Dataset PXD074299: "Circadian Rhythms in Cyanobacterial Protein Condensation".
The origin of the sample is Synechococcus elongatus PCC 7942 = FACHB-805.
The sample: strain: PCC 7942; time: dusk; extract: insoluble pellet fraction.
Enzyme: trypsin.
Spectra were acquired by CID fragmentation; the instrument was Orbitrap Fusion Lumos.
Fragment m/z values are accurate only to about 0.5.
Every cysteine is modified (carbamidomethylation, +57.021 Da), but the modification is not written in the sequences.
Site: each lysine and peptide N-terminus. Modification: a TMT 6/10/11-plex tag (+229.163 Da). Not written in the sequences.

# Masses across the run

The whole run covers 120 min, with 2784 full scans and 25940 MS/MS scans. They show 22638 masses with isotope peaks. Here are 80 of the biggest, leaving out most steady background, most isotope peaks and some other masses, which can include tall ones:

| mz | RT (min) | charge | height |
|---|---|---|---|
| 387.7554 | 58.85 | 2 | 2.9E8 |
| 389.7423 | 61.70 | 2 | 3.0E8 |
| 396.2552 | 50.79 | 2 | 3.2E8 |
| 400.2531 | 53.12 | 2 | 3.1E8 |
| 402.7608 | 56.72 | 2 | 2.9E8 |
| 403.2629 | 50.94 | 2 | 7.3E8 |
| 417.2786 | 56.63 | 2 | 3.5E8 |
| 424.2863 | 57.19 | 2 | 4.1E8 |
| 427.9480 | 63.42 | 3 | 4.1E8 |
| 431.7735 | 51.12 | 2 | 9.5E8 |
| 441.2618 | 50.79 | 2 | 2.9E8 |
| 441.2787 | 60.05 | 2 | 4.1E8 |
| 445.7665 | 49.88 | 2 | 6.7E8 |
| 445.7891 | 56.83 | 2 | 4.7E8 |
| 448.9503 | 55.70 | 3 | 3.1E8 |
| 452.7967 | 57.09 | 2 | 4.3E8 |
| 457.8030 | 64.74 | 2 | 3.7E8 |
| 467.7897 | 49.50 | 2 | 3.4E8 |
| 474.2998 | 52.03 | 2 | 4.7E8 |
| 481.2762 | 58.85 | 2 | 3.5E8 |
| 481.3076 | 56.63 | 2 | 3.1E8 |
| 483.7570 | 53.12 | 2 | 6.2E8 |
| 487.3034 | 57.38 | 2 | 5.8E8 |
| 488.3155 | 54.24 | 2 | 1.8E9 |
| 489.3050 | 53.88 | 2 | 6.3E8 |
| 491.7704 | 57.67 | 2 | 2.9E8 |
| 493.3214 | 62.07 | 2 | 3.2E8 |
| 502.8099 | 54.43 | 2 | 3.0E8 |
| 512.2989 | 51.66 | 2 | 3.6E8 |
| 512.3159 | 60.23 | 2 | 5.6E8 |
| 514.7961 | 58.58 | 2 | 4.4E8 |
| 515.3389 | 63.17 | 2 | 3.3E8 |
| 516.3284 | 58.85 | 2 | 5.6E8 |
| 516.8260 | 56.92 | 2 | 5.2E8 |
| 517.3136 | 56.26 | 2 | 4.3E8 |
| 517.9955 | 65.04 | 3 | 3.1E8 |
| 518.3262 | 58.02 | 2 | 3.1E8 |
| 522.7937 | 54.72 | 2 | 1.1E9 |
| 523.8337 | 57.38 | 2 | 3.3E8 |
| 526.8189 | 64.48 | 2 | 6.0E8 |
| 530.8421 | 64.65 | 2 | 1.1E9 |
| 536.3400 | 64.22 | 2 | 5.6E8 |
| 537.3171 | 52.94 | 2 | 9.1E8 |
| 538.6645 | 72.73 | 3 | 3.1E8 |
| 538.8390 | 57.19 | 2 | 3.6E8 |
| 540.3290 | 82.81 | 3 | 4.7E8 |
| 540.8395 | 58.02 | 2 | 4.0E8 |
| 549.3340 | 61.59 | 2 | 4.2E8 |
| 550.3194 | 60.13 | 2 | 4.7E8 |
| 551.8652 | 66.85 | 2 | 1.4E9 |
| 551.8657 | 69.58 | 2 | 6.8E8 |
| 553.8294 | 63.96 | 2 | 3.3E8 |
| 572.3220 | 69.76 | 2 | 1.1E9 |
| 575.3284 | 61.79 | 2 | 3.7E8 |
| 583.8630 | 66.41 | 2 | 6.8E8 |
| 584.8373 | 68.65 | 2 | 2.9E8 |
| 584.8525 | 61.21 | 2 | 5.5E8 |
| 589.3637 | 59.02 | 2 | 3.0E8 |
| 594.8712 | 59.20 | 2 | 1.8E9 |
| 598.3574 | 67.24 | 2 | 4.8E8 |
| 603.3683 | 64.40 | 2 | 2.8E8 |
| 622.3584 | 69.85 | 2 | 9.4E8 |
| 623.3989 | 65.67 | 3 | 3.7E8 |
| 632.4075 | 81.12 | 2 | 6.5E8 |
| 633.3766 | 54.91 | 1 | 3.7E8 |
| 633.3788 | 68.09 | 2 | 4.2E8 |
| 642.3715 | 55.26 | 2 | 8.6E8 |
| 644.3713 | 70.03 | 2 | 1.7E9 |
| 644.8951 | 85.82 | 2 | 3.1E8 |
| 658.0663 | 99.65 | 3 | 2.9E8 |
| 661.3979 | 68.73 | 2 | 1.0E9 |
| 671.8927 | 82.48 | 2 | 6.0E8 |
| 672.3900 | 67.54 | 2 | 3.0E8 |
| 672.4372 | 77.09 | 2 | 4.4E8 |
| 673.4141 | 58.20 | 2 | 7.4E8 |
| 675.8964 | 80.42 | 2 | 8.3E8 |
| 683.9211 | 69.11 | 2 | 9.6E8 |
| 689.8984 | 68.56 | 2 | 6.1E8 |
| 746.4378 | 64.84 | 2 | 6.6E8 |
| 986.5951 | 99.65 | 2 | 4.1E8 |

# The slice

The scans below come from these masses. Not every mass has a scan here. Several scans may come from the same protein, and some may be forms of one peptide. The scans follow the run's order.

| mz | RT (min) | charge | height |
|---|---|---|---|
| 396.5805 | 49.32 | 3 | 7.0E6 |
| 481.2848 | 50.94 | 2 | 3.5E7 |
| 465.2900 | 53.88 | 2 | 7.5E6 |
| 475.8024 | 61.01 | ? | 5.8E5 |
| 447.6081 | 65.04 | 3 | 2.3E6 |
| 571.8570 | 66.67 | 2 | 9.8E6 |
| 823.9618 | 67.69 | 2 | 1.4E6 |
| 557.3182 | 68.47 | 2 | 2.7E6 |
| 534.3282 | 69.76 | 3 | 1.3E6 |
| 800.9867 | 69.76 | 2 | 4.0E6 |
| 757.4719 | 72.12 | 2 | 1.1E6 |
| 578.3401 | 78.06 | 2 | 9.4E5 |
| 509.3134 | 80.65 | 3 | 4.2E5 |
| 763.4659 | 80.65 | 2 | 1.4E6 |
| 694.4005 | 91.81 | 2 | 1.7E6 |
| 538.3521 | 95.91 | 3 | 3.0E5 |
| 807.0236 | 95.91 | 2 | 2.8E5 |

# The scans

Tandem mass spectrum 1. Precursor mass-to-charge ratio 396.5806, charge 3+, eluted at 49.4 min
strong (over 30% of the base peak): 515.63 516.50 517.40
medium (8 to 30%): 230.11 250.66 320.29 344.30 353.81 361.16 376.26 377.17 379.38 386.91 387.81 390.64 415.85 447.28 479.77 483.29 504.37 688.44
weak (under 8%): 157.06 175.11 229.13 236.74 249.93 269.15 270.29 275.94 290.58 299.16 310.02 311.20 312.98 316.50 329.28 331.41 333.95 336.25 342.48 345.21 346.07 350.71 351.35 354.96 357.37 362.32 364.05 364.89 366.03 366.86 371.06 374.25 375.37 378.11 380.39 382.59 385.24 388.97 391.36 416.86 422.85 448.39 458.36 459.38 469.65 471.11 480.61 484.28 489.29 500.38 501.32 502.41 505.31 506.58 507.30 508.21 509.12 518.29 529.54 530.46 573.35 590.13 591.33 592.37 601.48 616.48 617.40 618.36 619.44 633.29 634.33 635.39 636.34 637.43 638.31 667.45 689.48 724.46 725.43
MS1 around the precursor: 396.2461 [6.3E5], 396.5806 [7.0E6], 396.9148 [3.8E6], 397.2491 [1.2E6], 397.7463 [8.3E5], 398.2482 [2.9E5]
Sequence: NRPSGAK, probability 99%
Source protein: Large ribosomal subunit protein uL1 (rplA, Q31QK4)
What each peak is:
250.66 b2++
344.30 b1
376.26 y1
377.17 y1 isotope
390.64 precursor-H2O+++
447.28 y2
448.39 y2 isotope
483.29 b2-NH3
484.28 b2-NH3 isotope
500.38 b2
504.37 y3
505.31 y3 isotope
591.33 y4
688.44 y5
689.48 y5 isotope

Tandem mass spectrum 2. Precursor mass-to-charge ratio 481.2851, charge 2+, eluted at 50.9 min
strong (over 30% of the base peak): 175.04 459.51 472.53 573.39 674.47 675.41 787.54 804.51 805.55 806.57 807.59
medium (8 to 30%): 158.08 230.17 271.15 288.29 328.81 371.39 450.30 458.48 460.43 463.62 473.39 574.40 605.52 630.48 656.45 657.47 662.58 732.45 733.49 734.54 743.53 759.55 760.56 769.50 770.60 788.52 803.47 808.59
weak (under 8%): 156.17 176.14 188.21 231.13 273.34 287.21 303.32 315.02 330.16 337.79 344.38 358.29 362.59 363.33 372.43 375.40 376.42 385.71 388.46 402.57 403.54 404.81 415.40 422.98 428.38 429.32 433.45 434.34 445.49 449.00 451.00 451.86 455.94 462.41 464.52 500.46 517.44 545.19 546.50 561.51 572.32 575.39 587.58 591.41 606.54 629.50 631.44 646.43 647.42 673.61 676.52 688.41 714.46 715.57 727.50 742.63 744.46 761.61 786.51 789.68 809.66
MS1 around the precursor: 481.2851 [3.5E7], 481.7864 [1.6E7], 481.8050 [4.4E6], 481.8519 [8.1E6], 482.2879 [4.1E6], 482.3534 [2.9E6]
Sequence: GTGQTIR, probability 99%
Source protein: Large ribosomal subunit protein uL1 (rplA, Q31QK4)
What each peak is:
175.04 y1
287.21 b1
288.29 y2
472.53 precursor-H2O++
517.44 y4
573.39 b4
574.40 y5
575.39 y5 isotope
656.45 b5-H2O
674.47 b5
675.41 y6
676.52 y6 isotope
759.55 a6
769.50 b6-H2O
787.54 b6
788.52 b6 isotope

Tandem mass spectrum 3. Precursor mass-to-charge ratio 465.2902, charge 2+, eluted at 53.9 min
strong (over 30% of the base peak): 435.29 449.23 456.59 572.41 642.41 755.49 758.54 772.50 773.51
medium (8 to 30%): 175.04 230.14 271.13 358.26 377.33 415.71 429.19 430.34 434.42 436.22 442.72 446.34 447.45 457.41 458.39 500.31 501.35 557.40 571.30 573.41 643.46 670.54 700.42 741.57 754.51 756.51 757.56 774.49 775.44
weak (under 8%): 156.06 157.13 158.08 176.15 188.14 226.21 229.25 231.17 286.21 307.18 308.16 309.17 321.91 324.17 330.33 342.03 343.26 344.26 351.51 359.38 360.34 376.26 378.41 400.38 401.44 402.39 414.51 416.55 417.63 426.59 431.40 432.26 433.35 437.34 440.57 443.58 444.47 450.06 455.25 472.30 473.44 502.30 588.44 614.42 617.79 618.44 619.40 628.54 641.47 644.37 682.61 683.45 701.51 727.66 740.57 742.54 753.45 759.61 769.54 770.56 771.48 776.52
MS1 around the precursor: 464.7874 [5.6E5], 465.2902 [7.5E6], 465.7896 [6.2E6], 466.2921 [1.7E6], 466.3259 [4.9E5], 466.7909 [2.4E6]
Sequence: QAAAALR, probability 99%
Source protein: Ammonium transporter protein Amt1-like (Synpcc7942_0965, Q31PM4)
What each peak is:
158.08 y1-NH3
175.04 y1
330.33 a1
358.26 b1
429.19 b2
430.34 y4
431.40 y4 isotope
456.59 precursor-H2O++
472.30 a3
500.31 b3
501.35 y5
502.30 y5 isotope
571.30 b4
572.41 y6
573.41 y6 isotope
642.41 b5
643.46 b5 isotope
755.49 b6
756.51 b6 isotope

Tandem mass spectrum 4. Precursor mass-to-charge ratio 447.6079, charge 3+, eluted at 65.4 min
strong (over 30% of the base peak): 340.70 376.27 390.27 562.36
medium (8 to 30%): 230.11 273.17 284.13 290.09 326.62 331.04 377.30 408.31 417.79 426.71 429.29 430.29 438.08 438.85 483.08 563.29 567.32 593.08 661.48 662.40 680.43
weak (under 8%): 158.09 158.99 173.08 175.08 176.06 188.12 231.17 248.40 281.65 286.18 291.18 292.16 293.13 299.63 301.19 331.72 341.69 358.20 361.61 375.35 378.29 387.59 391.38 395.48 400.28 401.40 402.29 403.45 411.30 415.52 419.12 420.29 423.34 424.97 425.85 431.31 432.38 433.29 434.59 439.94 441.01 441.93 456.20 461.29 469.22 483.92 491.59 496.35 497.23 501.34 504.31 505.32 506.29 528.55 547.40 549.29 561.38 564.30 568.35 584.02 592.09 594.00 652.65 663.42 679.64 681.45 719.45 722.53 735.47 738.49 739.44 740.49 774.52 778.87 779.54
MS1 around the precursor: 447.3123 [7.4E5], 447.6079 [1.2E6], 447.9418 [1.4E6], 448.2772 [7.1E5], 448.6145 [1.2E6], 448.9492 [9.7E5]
Sequence: EHALVWK, probability 99%
Source protein: Phosphoribosylamine--glycine ligase (purD, Q31PR4)
What each peak is:
284.13 b3++
340.70 b4++
376.27 y1
377.30 y1 isotope
390.27 b5++
496.35 b2
497.23 b2 isotope
562.36 y2
563.29 y2 isotope
567.32 b3
568.35 b3 isotope
661.48 y3
680.43 b4
681.45 b4 isotope
774.52 y4
779.54 b5

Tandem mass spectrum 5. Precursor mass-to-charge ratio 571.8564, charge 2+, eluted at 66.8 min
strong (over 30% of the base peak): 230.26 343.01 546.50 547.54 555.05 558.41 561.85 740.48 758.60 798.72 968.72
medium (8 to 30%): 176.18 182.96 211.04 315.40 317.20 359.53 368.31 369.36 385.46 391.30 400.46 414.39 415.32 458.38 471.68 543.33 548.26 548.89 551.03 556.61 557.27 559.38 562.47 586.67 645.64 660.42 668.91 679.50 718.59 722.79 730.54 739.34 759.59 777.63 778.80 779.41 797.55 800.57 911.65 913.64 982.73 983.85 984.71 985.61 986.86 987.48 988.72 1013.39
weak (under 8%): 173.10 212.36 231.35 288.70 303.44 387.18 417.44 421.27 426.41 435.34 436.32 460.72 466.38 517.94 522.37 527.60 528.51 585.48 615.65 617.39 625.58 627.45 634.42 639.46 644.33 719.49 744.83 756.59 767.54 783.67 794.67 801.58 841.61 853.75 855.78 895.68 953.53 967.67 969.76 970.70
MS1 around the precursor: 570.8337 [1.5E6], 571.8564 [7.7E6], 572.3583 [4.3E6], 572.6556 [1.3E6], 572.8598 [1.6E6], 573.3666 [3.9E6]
Sequence: LAGSSLPLR, probability 98%
Source protein: ATP phosphoribosyltransferase regulatory subunit (hisZ, Q55267)
What each peak is:
315.40 a1
368.31 y3-NH3
385.46 y3
414.39 b2
558.41 b4
559.38 b4 isotope
585.48 y5
627.45 b5-H2O
730.54 a6
740.48 b6-H2O
758.60 b6
759.59 b6 isotope
800.57 y8
801.58 y8 isotope
968.72 b8
969.76 b8 isotope

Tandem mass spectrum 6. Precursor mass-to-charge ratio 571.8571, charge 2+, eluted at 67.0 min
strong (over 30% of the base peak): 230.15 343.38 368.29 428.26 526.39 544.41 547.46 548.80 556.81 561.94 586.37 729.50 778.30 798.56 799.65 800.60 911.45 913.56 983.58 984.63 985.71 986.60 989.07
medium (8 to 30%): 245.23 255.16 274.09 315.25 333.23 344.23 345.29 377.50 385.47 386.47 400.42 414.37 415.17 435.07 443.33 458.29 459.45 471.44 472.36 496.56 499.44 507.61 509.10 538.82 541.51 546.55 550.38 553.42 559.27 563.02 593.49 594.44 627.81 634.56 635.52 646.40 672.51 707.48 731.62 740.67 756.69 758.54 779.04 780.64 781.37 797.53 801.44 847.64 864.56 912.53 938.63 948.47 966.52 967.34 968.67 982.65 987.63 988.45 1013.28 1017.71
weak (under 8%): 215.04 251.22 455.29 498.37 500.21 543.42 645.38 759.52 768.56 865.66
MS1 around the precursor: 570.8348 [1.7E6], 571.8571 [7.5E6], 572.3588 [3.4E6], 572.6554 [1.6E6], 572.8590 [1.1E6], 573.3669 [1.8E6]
Same precursor as scan 5 and at about the same time. Recurring here: that scan's b2, b6, b8, y3 and y8.
Sequence: LAGSSLPLR, probability 95%
Source protein: ATP phosphoribosyltransferase regulatory subunit (hisZ, Q55267)
What each peak is:
315.25 a1
343.38 b1
385.47 y3
414.37 b2
443.33 a3
471.44 b3
498.37 y4
645.38 b5
672.51 y6
729.50 y7
758.54 b6
759.52 b6 isotope
800.60 y8
801.44 y8 isotope
968.67 b8

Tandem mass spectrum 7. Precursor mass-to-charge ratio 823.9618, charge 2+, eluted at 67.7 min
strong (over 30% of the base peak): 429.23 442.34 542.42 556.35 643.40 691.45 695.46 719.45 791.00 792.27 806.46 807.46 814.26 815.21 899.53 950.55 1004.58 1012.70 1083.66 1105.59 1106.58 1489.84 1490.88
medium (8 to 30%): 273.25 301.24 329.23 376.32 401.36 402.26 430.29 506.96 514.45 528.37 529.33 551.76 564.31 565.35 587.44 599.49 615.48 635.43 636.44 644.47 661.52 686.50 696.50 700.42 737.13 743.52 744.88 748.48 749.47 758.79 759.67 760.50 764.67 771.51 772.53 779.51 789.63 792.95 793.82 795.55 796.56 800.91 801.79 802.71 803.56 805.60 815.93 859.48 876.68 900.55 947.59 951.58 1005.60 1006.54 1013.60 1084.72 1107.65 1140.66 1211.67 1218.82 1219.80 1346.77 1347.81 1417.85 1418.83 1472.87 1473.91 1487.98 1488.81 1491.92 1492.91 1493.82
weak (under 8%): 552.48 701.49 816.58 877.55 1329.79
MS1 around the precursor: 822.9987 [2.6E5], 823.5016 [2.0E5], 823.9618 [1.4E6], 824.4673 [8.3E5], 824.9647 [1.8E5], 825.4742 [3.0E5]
Sequence: AQLTGAQLAGANFR, probability 99%
Source protein: Pentapeptide repeat (Synpcc7942_0250, Q31RN7)
What each peak is:
273.25 a1
301.24 b1
401.36 a2
429.23 b2
514.45 a3
542.42 b3
564.31 y5
565.35 y5 isotope
615.48 a4
635.43 y6
636.44 y6 isotope
643.40 b4
644.47 b4 isotope
700.42 b5
701.49 b5 isotope
743.52 a6
748.48 y7
749.47 y7 isotope
771.51 b6
772.53 b6 isotope
815.21 precursor-H2O++
859.48 y8-NH3
899.53 b7
900.55 b7 isotope
947.59 y9
1004.58 y10
1005.60 y10 isotope
1012.70 b8
1013.60 b8 isotope
1083.66 b9
1084.72 b9 isotope
1105.59 y11
1106.58 y11 isotope
1140.66 b10
1211.67 b11
1218.82 y12
1219.80 y12 isotope
1329.79 y13-NH3
1346.77 y13
1347.81 y13 isotope
1472.87 b13
1473.91 b13 isotope

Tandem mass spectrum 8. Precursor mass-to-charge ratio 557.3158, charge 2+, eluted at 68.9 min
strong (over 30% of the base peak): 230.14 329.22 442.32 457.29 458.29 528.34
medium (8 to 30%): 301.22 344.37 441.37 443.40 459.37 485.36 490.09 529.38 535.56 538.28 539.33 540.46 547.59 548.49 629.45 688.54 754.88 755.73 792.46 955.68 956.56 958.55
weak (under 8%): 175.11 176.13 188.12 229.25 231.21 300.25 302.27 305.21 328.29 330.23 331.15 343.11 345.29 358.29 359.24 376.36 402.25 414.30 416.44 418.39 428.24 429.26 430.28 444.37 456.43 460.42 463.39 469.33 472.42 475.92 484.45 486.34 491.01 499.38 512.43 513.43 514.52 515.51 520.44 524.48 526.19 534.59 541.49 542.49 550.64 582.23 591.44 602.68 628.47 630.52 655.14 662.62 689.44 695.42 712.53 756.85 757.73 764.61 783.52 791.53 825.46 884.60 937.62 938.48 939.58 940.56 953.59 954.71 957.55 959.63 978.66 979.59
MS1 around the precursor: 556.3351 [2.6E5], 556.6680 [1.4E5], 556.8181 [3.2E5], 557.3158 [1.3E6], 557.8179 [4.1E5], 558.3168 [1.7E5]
Sequence: TALNYFR, probability 90%
Source protein: Alkaline phosphatase synthesis transcriptional regulatory protein SphR (sphR, P39663)
What each peak is:
175.11 y1
305.21 y2-NH3
402.25 b2
485.36 y3
486.34 y3 isotope
515.51 b3
548.49 precursor-H2O++
629.45 b4
630.52 b4 isotope
695.42 y5-NH3
712.53 y5
783.52 y6
792.46 b5
939.58 b6
940.56 b6 isotope

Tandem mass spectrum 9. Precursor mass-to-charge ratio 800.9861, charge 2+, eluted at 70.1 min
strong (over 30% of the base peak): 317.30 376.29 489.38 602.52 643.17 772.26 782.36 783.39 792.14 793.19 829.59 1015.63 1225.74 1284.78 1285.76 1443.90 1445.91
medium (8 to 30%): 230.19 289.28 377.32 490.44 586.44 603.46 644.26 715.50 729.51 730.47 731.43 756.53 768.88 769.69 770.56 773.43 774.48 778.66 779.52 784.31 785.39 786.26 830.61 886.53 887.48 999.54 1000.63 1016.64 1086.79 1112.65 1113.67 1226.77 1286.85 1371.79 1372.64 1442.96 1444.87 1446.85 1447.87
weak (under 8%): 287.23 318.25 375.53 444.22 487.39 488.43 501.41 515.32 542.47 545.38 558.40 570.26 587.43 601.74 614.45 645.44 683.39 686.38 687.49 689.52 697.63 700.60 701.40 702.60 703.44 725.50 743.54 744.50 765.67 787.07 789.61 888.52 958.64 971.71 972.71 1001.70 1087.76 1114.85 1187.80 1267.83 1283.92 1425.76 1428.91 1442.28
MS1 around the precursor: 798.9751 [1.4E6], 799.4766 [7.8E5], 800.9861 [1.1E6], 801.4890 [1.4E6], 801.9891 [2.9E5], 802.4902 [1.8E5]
Sequence: SPTAGENILLK, probability 99%
Source protein: Phosphate import ATP-binding protein PstB (pstB, Q31KE8)
What each peak is:
289.28 a1
317.30 b1
376.29 y1
377.32 y1 isotope
487.39 a3
489.38 y2
490.44 y2 isotope
515.32 b3
558.40 a4
586.44 b4
587.43 b4 isotope
602.52 y3
603.46 y3 isotope
643.17 y10++
697.63 y4-H2O
715.50 y4
792.14 precursor-H2O++
829.59 y5
830.61 y5 isotope
886.53 b7
887.48 b7 isotope
958.64 y6
999.54 b8
1000.63 b8 isotope
1015.63 y7
1016.64 y7 isotope
1086.79 y8
1087.76 y8 isotope
1112.65 b9
1113.67 b9 isotope
1187.80 y9
1225.74 b10
1226.77 b10 isotope
1267.83 y10-NH3
1284.78 y10
1285.76 y10 isotope

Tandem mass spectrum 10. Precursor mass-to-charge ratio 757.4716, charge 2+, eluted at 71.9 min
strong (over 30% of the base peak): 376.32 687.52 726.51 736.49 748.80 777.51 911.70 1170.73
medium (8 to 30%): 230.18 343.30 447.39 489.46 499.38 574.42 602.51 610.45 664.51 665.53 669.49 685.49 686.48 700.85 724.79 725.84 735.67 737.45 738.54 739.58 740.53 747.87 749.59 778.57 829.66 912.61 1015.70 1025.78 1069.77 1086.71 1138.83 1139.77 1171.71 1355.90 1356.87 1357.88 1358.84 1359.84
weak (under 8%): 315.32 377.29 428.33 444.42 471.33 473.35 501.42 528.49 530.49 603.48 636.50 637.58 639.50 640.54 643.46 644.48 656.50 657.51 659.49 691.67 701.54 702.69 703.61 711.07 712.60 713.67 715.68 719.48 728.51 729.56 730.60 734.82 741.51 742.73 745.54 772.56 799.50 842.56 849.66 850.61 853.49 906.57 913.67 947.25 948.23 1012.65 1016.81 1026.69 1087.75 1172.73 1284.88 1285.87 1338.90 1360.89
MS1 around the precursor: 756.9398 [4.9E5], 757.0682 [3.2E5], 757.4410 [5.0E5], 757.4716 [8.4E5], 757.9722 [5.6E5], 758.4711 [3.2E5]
Against scan 9, this peptide measures about 87.03 Da lighter. Shared peaks include scan 9's y1, y2, y3, y4, y5, y7 and y8. Shifted by that mass: that scan's b3 to 428.33 (b2 here), b4 to 499.38 (b3 here), b7 to 799.50 (b6 here), b9 to 1025.78 (b8 here), b10 to 1138.83 (b9 here).
Sequence: PTAGENILLK, probability 99%
Source protein: Phosphate import ATP-binding protein PstB (pstB, Q31KE8)
What each peak is:
376.32 y1
377.29 y1 isotope
428.33 b2
489.46 y2
499.38 b3
528.49 a4
602.51 y3
603.48 y3 isotope
685.49 b5
715.68 y4
748.80 precursor-H2O++
799.50 b6
829.66 y5
1015.70 y7
1016.81 y7 isotope
1025.78 b8
1026.69 b8 isotope
1069.77 y8-NH3
1086.71 y8
1087.75 y8 isotope
1138.83 b9
1139.77 b9 isotope
1170.73 y9-NH3
1171.71 y9-NH3 isotope

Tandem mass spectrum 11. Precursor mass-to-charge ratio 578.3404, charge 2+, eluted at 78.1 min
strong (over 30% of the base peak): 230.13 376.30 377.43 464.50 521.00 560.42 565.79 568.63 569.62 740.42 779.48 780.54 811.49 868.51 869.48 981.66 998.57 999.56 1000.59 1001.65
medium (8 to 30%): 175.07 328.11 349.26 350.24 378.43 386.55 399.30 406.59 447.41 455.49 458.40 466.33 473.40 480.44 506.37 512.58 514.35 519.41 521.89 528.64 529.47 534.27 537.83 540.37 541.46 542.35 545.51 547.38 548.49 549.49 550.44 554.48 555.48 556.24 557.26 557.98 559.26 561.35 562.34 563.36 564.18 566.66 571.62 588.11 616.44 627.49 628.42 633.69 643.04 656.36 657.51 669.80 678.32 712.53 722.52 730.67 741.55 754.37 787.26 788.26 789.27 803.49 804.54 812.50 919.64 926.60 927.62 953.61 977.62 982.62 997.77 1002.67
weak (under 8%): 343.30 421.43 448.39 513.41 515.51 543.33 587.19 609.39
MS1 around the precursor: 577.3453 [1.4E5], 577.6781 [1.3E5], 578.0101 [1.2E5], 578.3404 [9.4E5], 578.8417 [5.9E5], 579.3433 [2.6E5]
Sequence: FYSLAGLR, probability 99%
Source protein: threonine-phosphate decarboxylase (Synpcc7942_1109, Q31P80)
What each peak is:
175.07 y1
349.26 a1
399.30 y4-NH3
540.37 b2
541.46 b2 isotope
569.62 precursor-H2O++
609.39 b3-H2O
616.44 y6
627.49 b3
740.42 b4
741.55 b4 isotope
779.48 y7
780.54 y7 isotope
811.49 b5
812.50 b5 isotope
868.51 b6
869.48 b6 isotope
981.66 b7
982.62 b7 isotope

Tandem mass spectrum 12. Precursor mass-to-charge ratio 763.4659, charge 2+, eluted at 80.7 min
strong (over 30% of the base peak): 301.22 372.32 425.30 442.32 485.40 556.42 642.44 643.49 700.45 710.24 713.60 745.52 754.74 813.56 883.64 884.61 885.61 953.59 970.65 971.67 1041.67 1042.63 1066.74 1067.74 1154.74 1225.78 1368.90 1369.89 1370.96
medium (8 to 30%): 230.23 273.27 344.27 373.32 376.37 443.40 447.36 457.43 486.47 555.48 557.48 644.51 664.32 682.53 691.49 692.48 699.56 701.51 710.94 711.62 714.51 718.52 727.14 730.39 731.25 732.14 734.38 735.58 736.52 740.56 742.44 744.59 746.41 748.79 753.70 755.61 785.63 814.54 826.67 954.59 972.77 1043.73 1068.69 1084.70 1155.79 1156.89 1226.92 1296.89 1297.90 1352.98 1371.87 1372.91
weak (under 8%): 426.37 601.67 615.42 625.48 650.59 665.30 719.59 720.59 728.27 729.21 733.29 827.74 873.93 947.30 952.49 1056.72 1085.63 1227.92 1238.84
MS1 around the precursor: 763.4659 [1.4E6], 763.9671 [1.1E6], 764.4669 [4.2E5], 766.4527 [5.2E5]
Sequence: AALASGLASIPGLR, probability 99%
Source protein: threonine-phosphate decarboxylase (Synpcc7942_1109, Q31P80)
What each peak is:
273.27 a1
301.22 b1
344.27 a2
372.32 b2
373.32 b2 isotope
442.32 y4
443.40 y4 isotope
457.43 a3
485.40 b3
486.47 b3 isotope
555.48 y5
556.42 b4
557.48 b4 isotope
615.42 a5
642.44 y6
643.49 b5
644.51 b5 isotope
682.53 b6-H2O
700.45 b6
701.51 b6 isotope
713.60 y7
714.51 y7 isotope
754.74 precursor-H2O++
813.56 b7
814.54 b7 isotope
826.67 y8
827.74 y8 isotope
883.64 y9
884.61 b8
885.61 b8 isotope
952.49 y10-H2O
953.59 b9-H2O or y10-NH3
970.65 y10
971.67 b9
972.77 b9 isotope
1041.67 y11
1042.63 y11 isotope
1056.72 a10
1066.74 b10-H2O
1067.74 b10-H2O isotope
1084.70 b10
1085.63 b10 isotope
1154.74 y12
1155.79 y12 isotope
1225.78 y13
1226.92 y13 isotope
1238.84 b12

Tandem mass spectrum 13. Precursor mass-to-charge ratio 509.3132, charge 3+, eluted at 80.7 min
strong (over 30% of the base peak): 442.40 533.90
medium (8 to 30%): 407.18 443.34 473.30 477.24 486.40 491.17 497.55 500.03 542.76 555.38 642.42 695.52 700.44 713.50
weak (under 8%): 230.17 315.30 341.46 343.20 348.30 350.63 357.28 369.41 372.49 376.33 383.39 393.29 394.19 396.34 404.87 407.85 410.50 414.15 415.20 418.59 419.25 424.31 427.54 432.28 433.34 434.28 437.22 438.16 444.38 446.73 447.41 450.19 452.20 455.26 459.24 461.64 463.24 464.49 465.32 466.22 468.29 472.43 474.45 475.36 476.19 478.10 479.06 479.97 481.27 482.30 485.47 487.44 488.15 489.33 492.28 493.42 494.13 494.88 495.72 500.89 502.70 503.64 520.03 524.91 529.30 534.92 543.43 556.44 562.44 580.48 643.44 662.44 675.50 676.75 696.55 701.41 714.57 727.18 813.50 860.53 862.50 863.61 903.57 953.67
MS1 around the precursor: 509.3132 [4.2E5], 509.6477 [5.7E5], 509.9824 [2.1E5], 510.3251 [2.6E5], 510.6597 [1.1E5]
Same neutral mass as scan 12, at another charge and at about the same time. The peaks in common include that scan's b3, b6, b7, y5, y6 and y7.
Sequence: AALASGLASIPGLR, probability 99%
Source protein: threonine-phosphate decarboxylase (Synpcc7942_1109, Q31P80)
What each peak is:
357.28 y7++
407.18 b7++
442.40 y4 or y9++
485.47 b3
533.90 b10-H2O++
542.76 b10++
555.38 y5
642.42 y6
700.44 b6
701.41 b6 isotope
713.50 y7
714.57 y7 isotope
813.50 b7

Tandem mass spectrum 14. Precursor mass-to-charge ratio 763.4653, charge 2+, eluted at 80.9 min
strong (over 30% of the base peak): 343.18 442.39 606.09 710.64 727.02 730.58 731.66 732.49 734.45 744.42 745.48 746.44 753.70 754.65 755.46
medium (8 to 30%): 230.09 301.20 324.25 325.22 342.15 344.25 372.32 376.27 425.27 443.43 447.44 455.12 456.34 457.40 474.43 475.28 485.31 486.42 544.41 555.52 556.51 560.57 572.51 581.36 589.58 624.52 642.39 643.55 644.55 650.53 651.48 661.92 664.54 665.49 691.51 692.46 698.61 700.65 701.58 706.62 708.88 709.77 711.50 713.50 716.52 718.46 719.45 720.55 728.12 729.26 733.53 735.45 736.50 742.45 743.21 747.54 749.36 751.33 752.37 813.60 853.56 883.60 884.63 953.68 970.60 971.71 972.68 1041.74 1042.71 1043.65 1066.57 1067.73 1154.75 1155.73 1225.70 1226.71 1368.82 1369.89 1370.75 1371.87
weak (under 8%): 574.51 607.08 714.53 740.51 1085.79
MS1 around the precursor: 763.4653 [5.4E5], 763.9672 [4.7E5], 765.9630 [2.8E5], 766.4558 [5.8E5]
Same precursor as scan 12 and at about the same time. Recurring here: that scan's y5, y6, y7, y9, y10, y11, y12 and y13.
Sequence: AALASGLASIPGLR, probability 99%
Source protein: threonine-phosphate decarboxylase (Synpcc7942_1109, Q31P80)
What each peak is:
301.20 b1
372.32 b2
442.39 y4
443.43 y4 isotope
485.31 b3
555.52 y5
556.51 b4
624.52 y6-H2O
642.39 y6
643.55 b5
644.55 b5 isotope
700.65 b6
713.50 y7
714.53 y7 isotope
754.65 precursor-H2O++
813.60 b7
883.60 y9
953.68 b9-H2O or y10-NH3
970.60 y10
1041.74 y11
1042.71 y11 isotope
1154.75 y12
1155.73 y12 isotope
1225.70 y13
1226.71 y13 isotope

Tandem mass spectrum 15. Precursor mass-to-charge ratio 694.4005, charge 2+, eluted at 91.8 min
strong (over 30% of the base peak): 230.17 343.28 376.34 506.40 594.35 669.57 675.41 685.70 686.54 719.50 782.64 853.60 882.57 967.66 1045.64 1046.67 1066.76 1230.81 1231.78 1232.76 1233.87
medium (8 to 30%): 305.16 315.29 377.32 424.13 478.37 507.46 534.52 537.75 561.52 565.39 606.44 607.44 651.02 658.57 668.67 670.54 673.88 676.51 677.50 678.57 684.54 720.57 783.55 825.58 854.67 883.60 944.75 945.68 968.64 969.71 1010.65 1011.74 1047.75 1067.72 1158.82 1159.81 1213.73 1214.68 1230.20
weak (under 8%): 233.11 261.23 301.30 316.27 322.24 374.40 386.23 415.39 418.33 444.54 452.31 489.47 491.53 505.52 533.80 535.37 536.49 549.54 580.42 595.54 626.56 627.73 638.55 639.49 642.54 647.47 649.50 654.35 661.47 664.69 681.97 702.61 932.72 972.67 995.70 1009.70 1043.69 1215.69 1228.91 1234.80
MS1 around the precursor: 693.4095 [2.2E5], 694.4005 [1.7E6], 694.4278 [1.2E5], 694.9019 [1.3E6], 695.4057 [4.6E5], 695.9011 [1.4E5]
Sequence: LYYLANVFR, probability 99%
Source protein: ATP phosphoribosyltransferase regulatory subunit (hisZ, Q55267)
What each peak is:
305.16 y2-NH3
315.29 a1
322.24 y2
343.28 b1
478.37 a2
506.40 b2
507.46 b2 isotope
606.44 y5
607.44 y5 isotope
669.57 b3
670.54 b3 isotope
685.70 precursor-H2O++
719.50 y6
720.57 y6 isotope
782.64 b4
783.55 b4 isotope
825.58 a5
853.60 b5
854.67 b5 isotope
882.57 y7
883.60 y7 isotope
967.66 b6
968.64 b6 isotope
1045.64 y8
1046.67 y8 isotope
1066.76 b7
1067.72 b7 isotope
1213.73 b8
1214.68 b8 isotope

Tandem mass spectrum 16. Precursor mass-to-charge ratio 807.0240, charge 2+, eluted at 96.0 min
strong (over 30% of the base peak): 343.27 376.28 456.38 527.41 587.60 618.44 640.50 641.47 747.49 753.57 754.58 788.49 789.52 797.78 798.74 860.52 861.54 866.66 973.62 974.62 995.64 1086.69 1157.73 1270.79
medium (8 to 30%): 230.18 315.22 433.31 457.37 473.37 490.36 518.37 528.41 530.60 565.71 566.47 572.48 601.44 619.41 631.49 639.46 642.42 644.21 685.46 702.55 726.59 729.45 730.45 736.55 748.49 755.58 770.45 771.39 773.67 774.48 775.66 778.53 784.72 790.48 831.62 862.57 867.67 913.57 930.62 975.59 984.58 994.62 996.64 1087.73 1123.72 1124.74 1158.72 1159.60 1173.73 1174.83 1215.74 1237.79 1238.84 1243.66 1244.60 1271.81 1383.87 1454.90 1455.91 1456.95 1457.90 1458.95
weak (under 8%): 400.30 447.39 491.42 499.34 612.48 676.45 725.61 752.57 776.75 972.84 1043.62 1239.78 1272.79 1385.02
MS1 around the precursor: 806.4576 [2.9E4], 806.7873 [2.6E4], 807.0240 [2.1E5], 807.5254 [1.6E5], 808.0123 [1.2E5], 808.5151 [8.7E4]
Sequence: LLAILLEQNK, probability 99%
Source protein: Na+/H+ antiporter (nha, Q8L1E4)
What each peak is:
315.22 a1
343.27 b1
376.28 y1
456.38 b2
457.37 b2 isotope
490.36 y2
491.42 y2 isotope
499.34 a3
527.41 b3
528.41 b3 isotope
612.48 a4
618.44 y3
619.41 y3 isotope
640.50 b4
641.47 b4 isotope
725.61 a5
729.45 y4-H2O
747.49 y4
748.49 y4 isotope
753.57 b5
754.58 b5 isotope
797.78 precursor-H2O++
860.52 y5
861.54 y5 isotope
866.66 b6
867.67 b6 isotope
973.62 y6
974.62 y6 isotope
995.64 b7
996.64 b7 isotope
1086.69 y7
1087.73 y7 isotope
1123.72 b8
1124.74 b8 isotope
1157.73 y8
1158.72 y8 isotope
1237.79 b9
1270.79 y9
1271.81 y9 isotope

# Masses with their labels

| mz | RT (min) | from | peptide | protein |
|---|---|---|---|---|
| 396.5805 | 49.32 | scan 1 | NRPSGAK | rplA |
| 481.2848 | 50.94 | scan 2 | GTGQTIR | rplA |
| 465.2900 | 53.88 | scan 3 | QAAAALR | Ammonium transporter protein Amt1-like (Q31PM4) |
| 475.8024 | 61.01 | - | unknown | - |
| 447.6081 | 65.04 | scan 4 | EHALVWK | purD |
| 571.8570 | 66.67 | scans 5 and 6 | LAGSSLPLR | hisZ |
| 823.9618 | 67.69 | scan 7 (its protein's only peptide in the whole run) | AQLTGAQLAGANFR | Pentapeptide repeat (Q31RN7) (rests on one peptide) |
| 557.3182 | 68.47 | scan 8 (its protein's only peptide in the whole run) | TALNYFR | sphR (rests on one peptide) |
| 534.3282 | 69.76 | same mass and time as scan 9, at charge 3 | SPTAGENILLK | pstB |
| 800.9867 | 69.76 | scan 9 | SPTAGENILLK | pstB |
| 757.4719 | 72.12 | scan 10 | PTAGENILLK | pstB |
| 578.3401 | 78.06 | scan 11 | FYSLAGLR | threonine-phosphate decarboxylase (Q31P80) |
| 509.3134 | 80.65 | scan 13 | AALASGLASIPGLR | threonine-phosphate decarboxylase (Q31P80) |
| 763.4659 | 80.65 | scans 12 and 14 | AALASGLASIPGLR | threonine-phosphate decarboxylase (Q31P80) |
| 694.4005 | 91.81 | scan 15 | LYYLANVFR | hisZ |
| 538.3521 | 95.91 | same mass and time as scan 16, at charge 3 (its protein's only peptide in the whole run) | LLAILLEQNK | nha (rests on one peptide) |
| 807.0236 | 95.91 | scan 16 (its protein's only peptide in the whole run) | LLAILLEQNK | nha (rests on one peptide) |

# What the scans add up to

- Scans 1 and 2: 2 peptides of Large ribosomal subunit protein uL1 (rplA, Q31QK4). These scans cover residues 68-74 and 199-205 of its 237 residues.
- Scans 5, 6 and 15: 2 peptides of ATP phosphoribosyltransferase regulatory subunit (hisZ, Q55267). These scans cover residues 90-107 of its 420 residues.
- Scans 9 and 10: 2 peptides of Phosphate import ATP-binding protein PstB (pstB, Q31KE8). These scans cover residues 2-12 of its 264 residues.
- Scans 11, 12, 13 and 14: 2 peptides of threonine-phosphate decarboxylase (Synpcc7942_1109, Q31P80). These scans cover residues 216-223 and 276-289 of its 357 residues.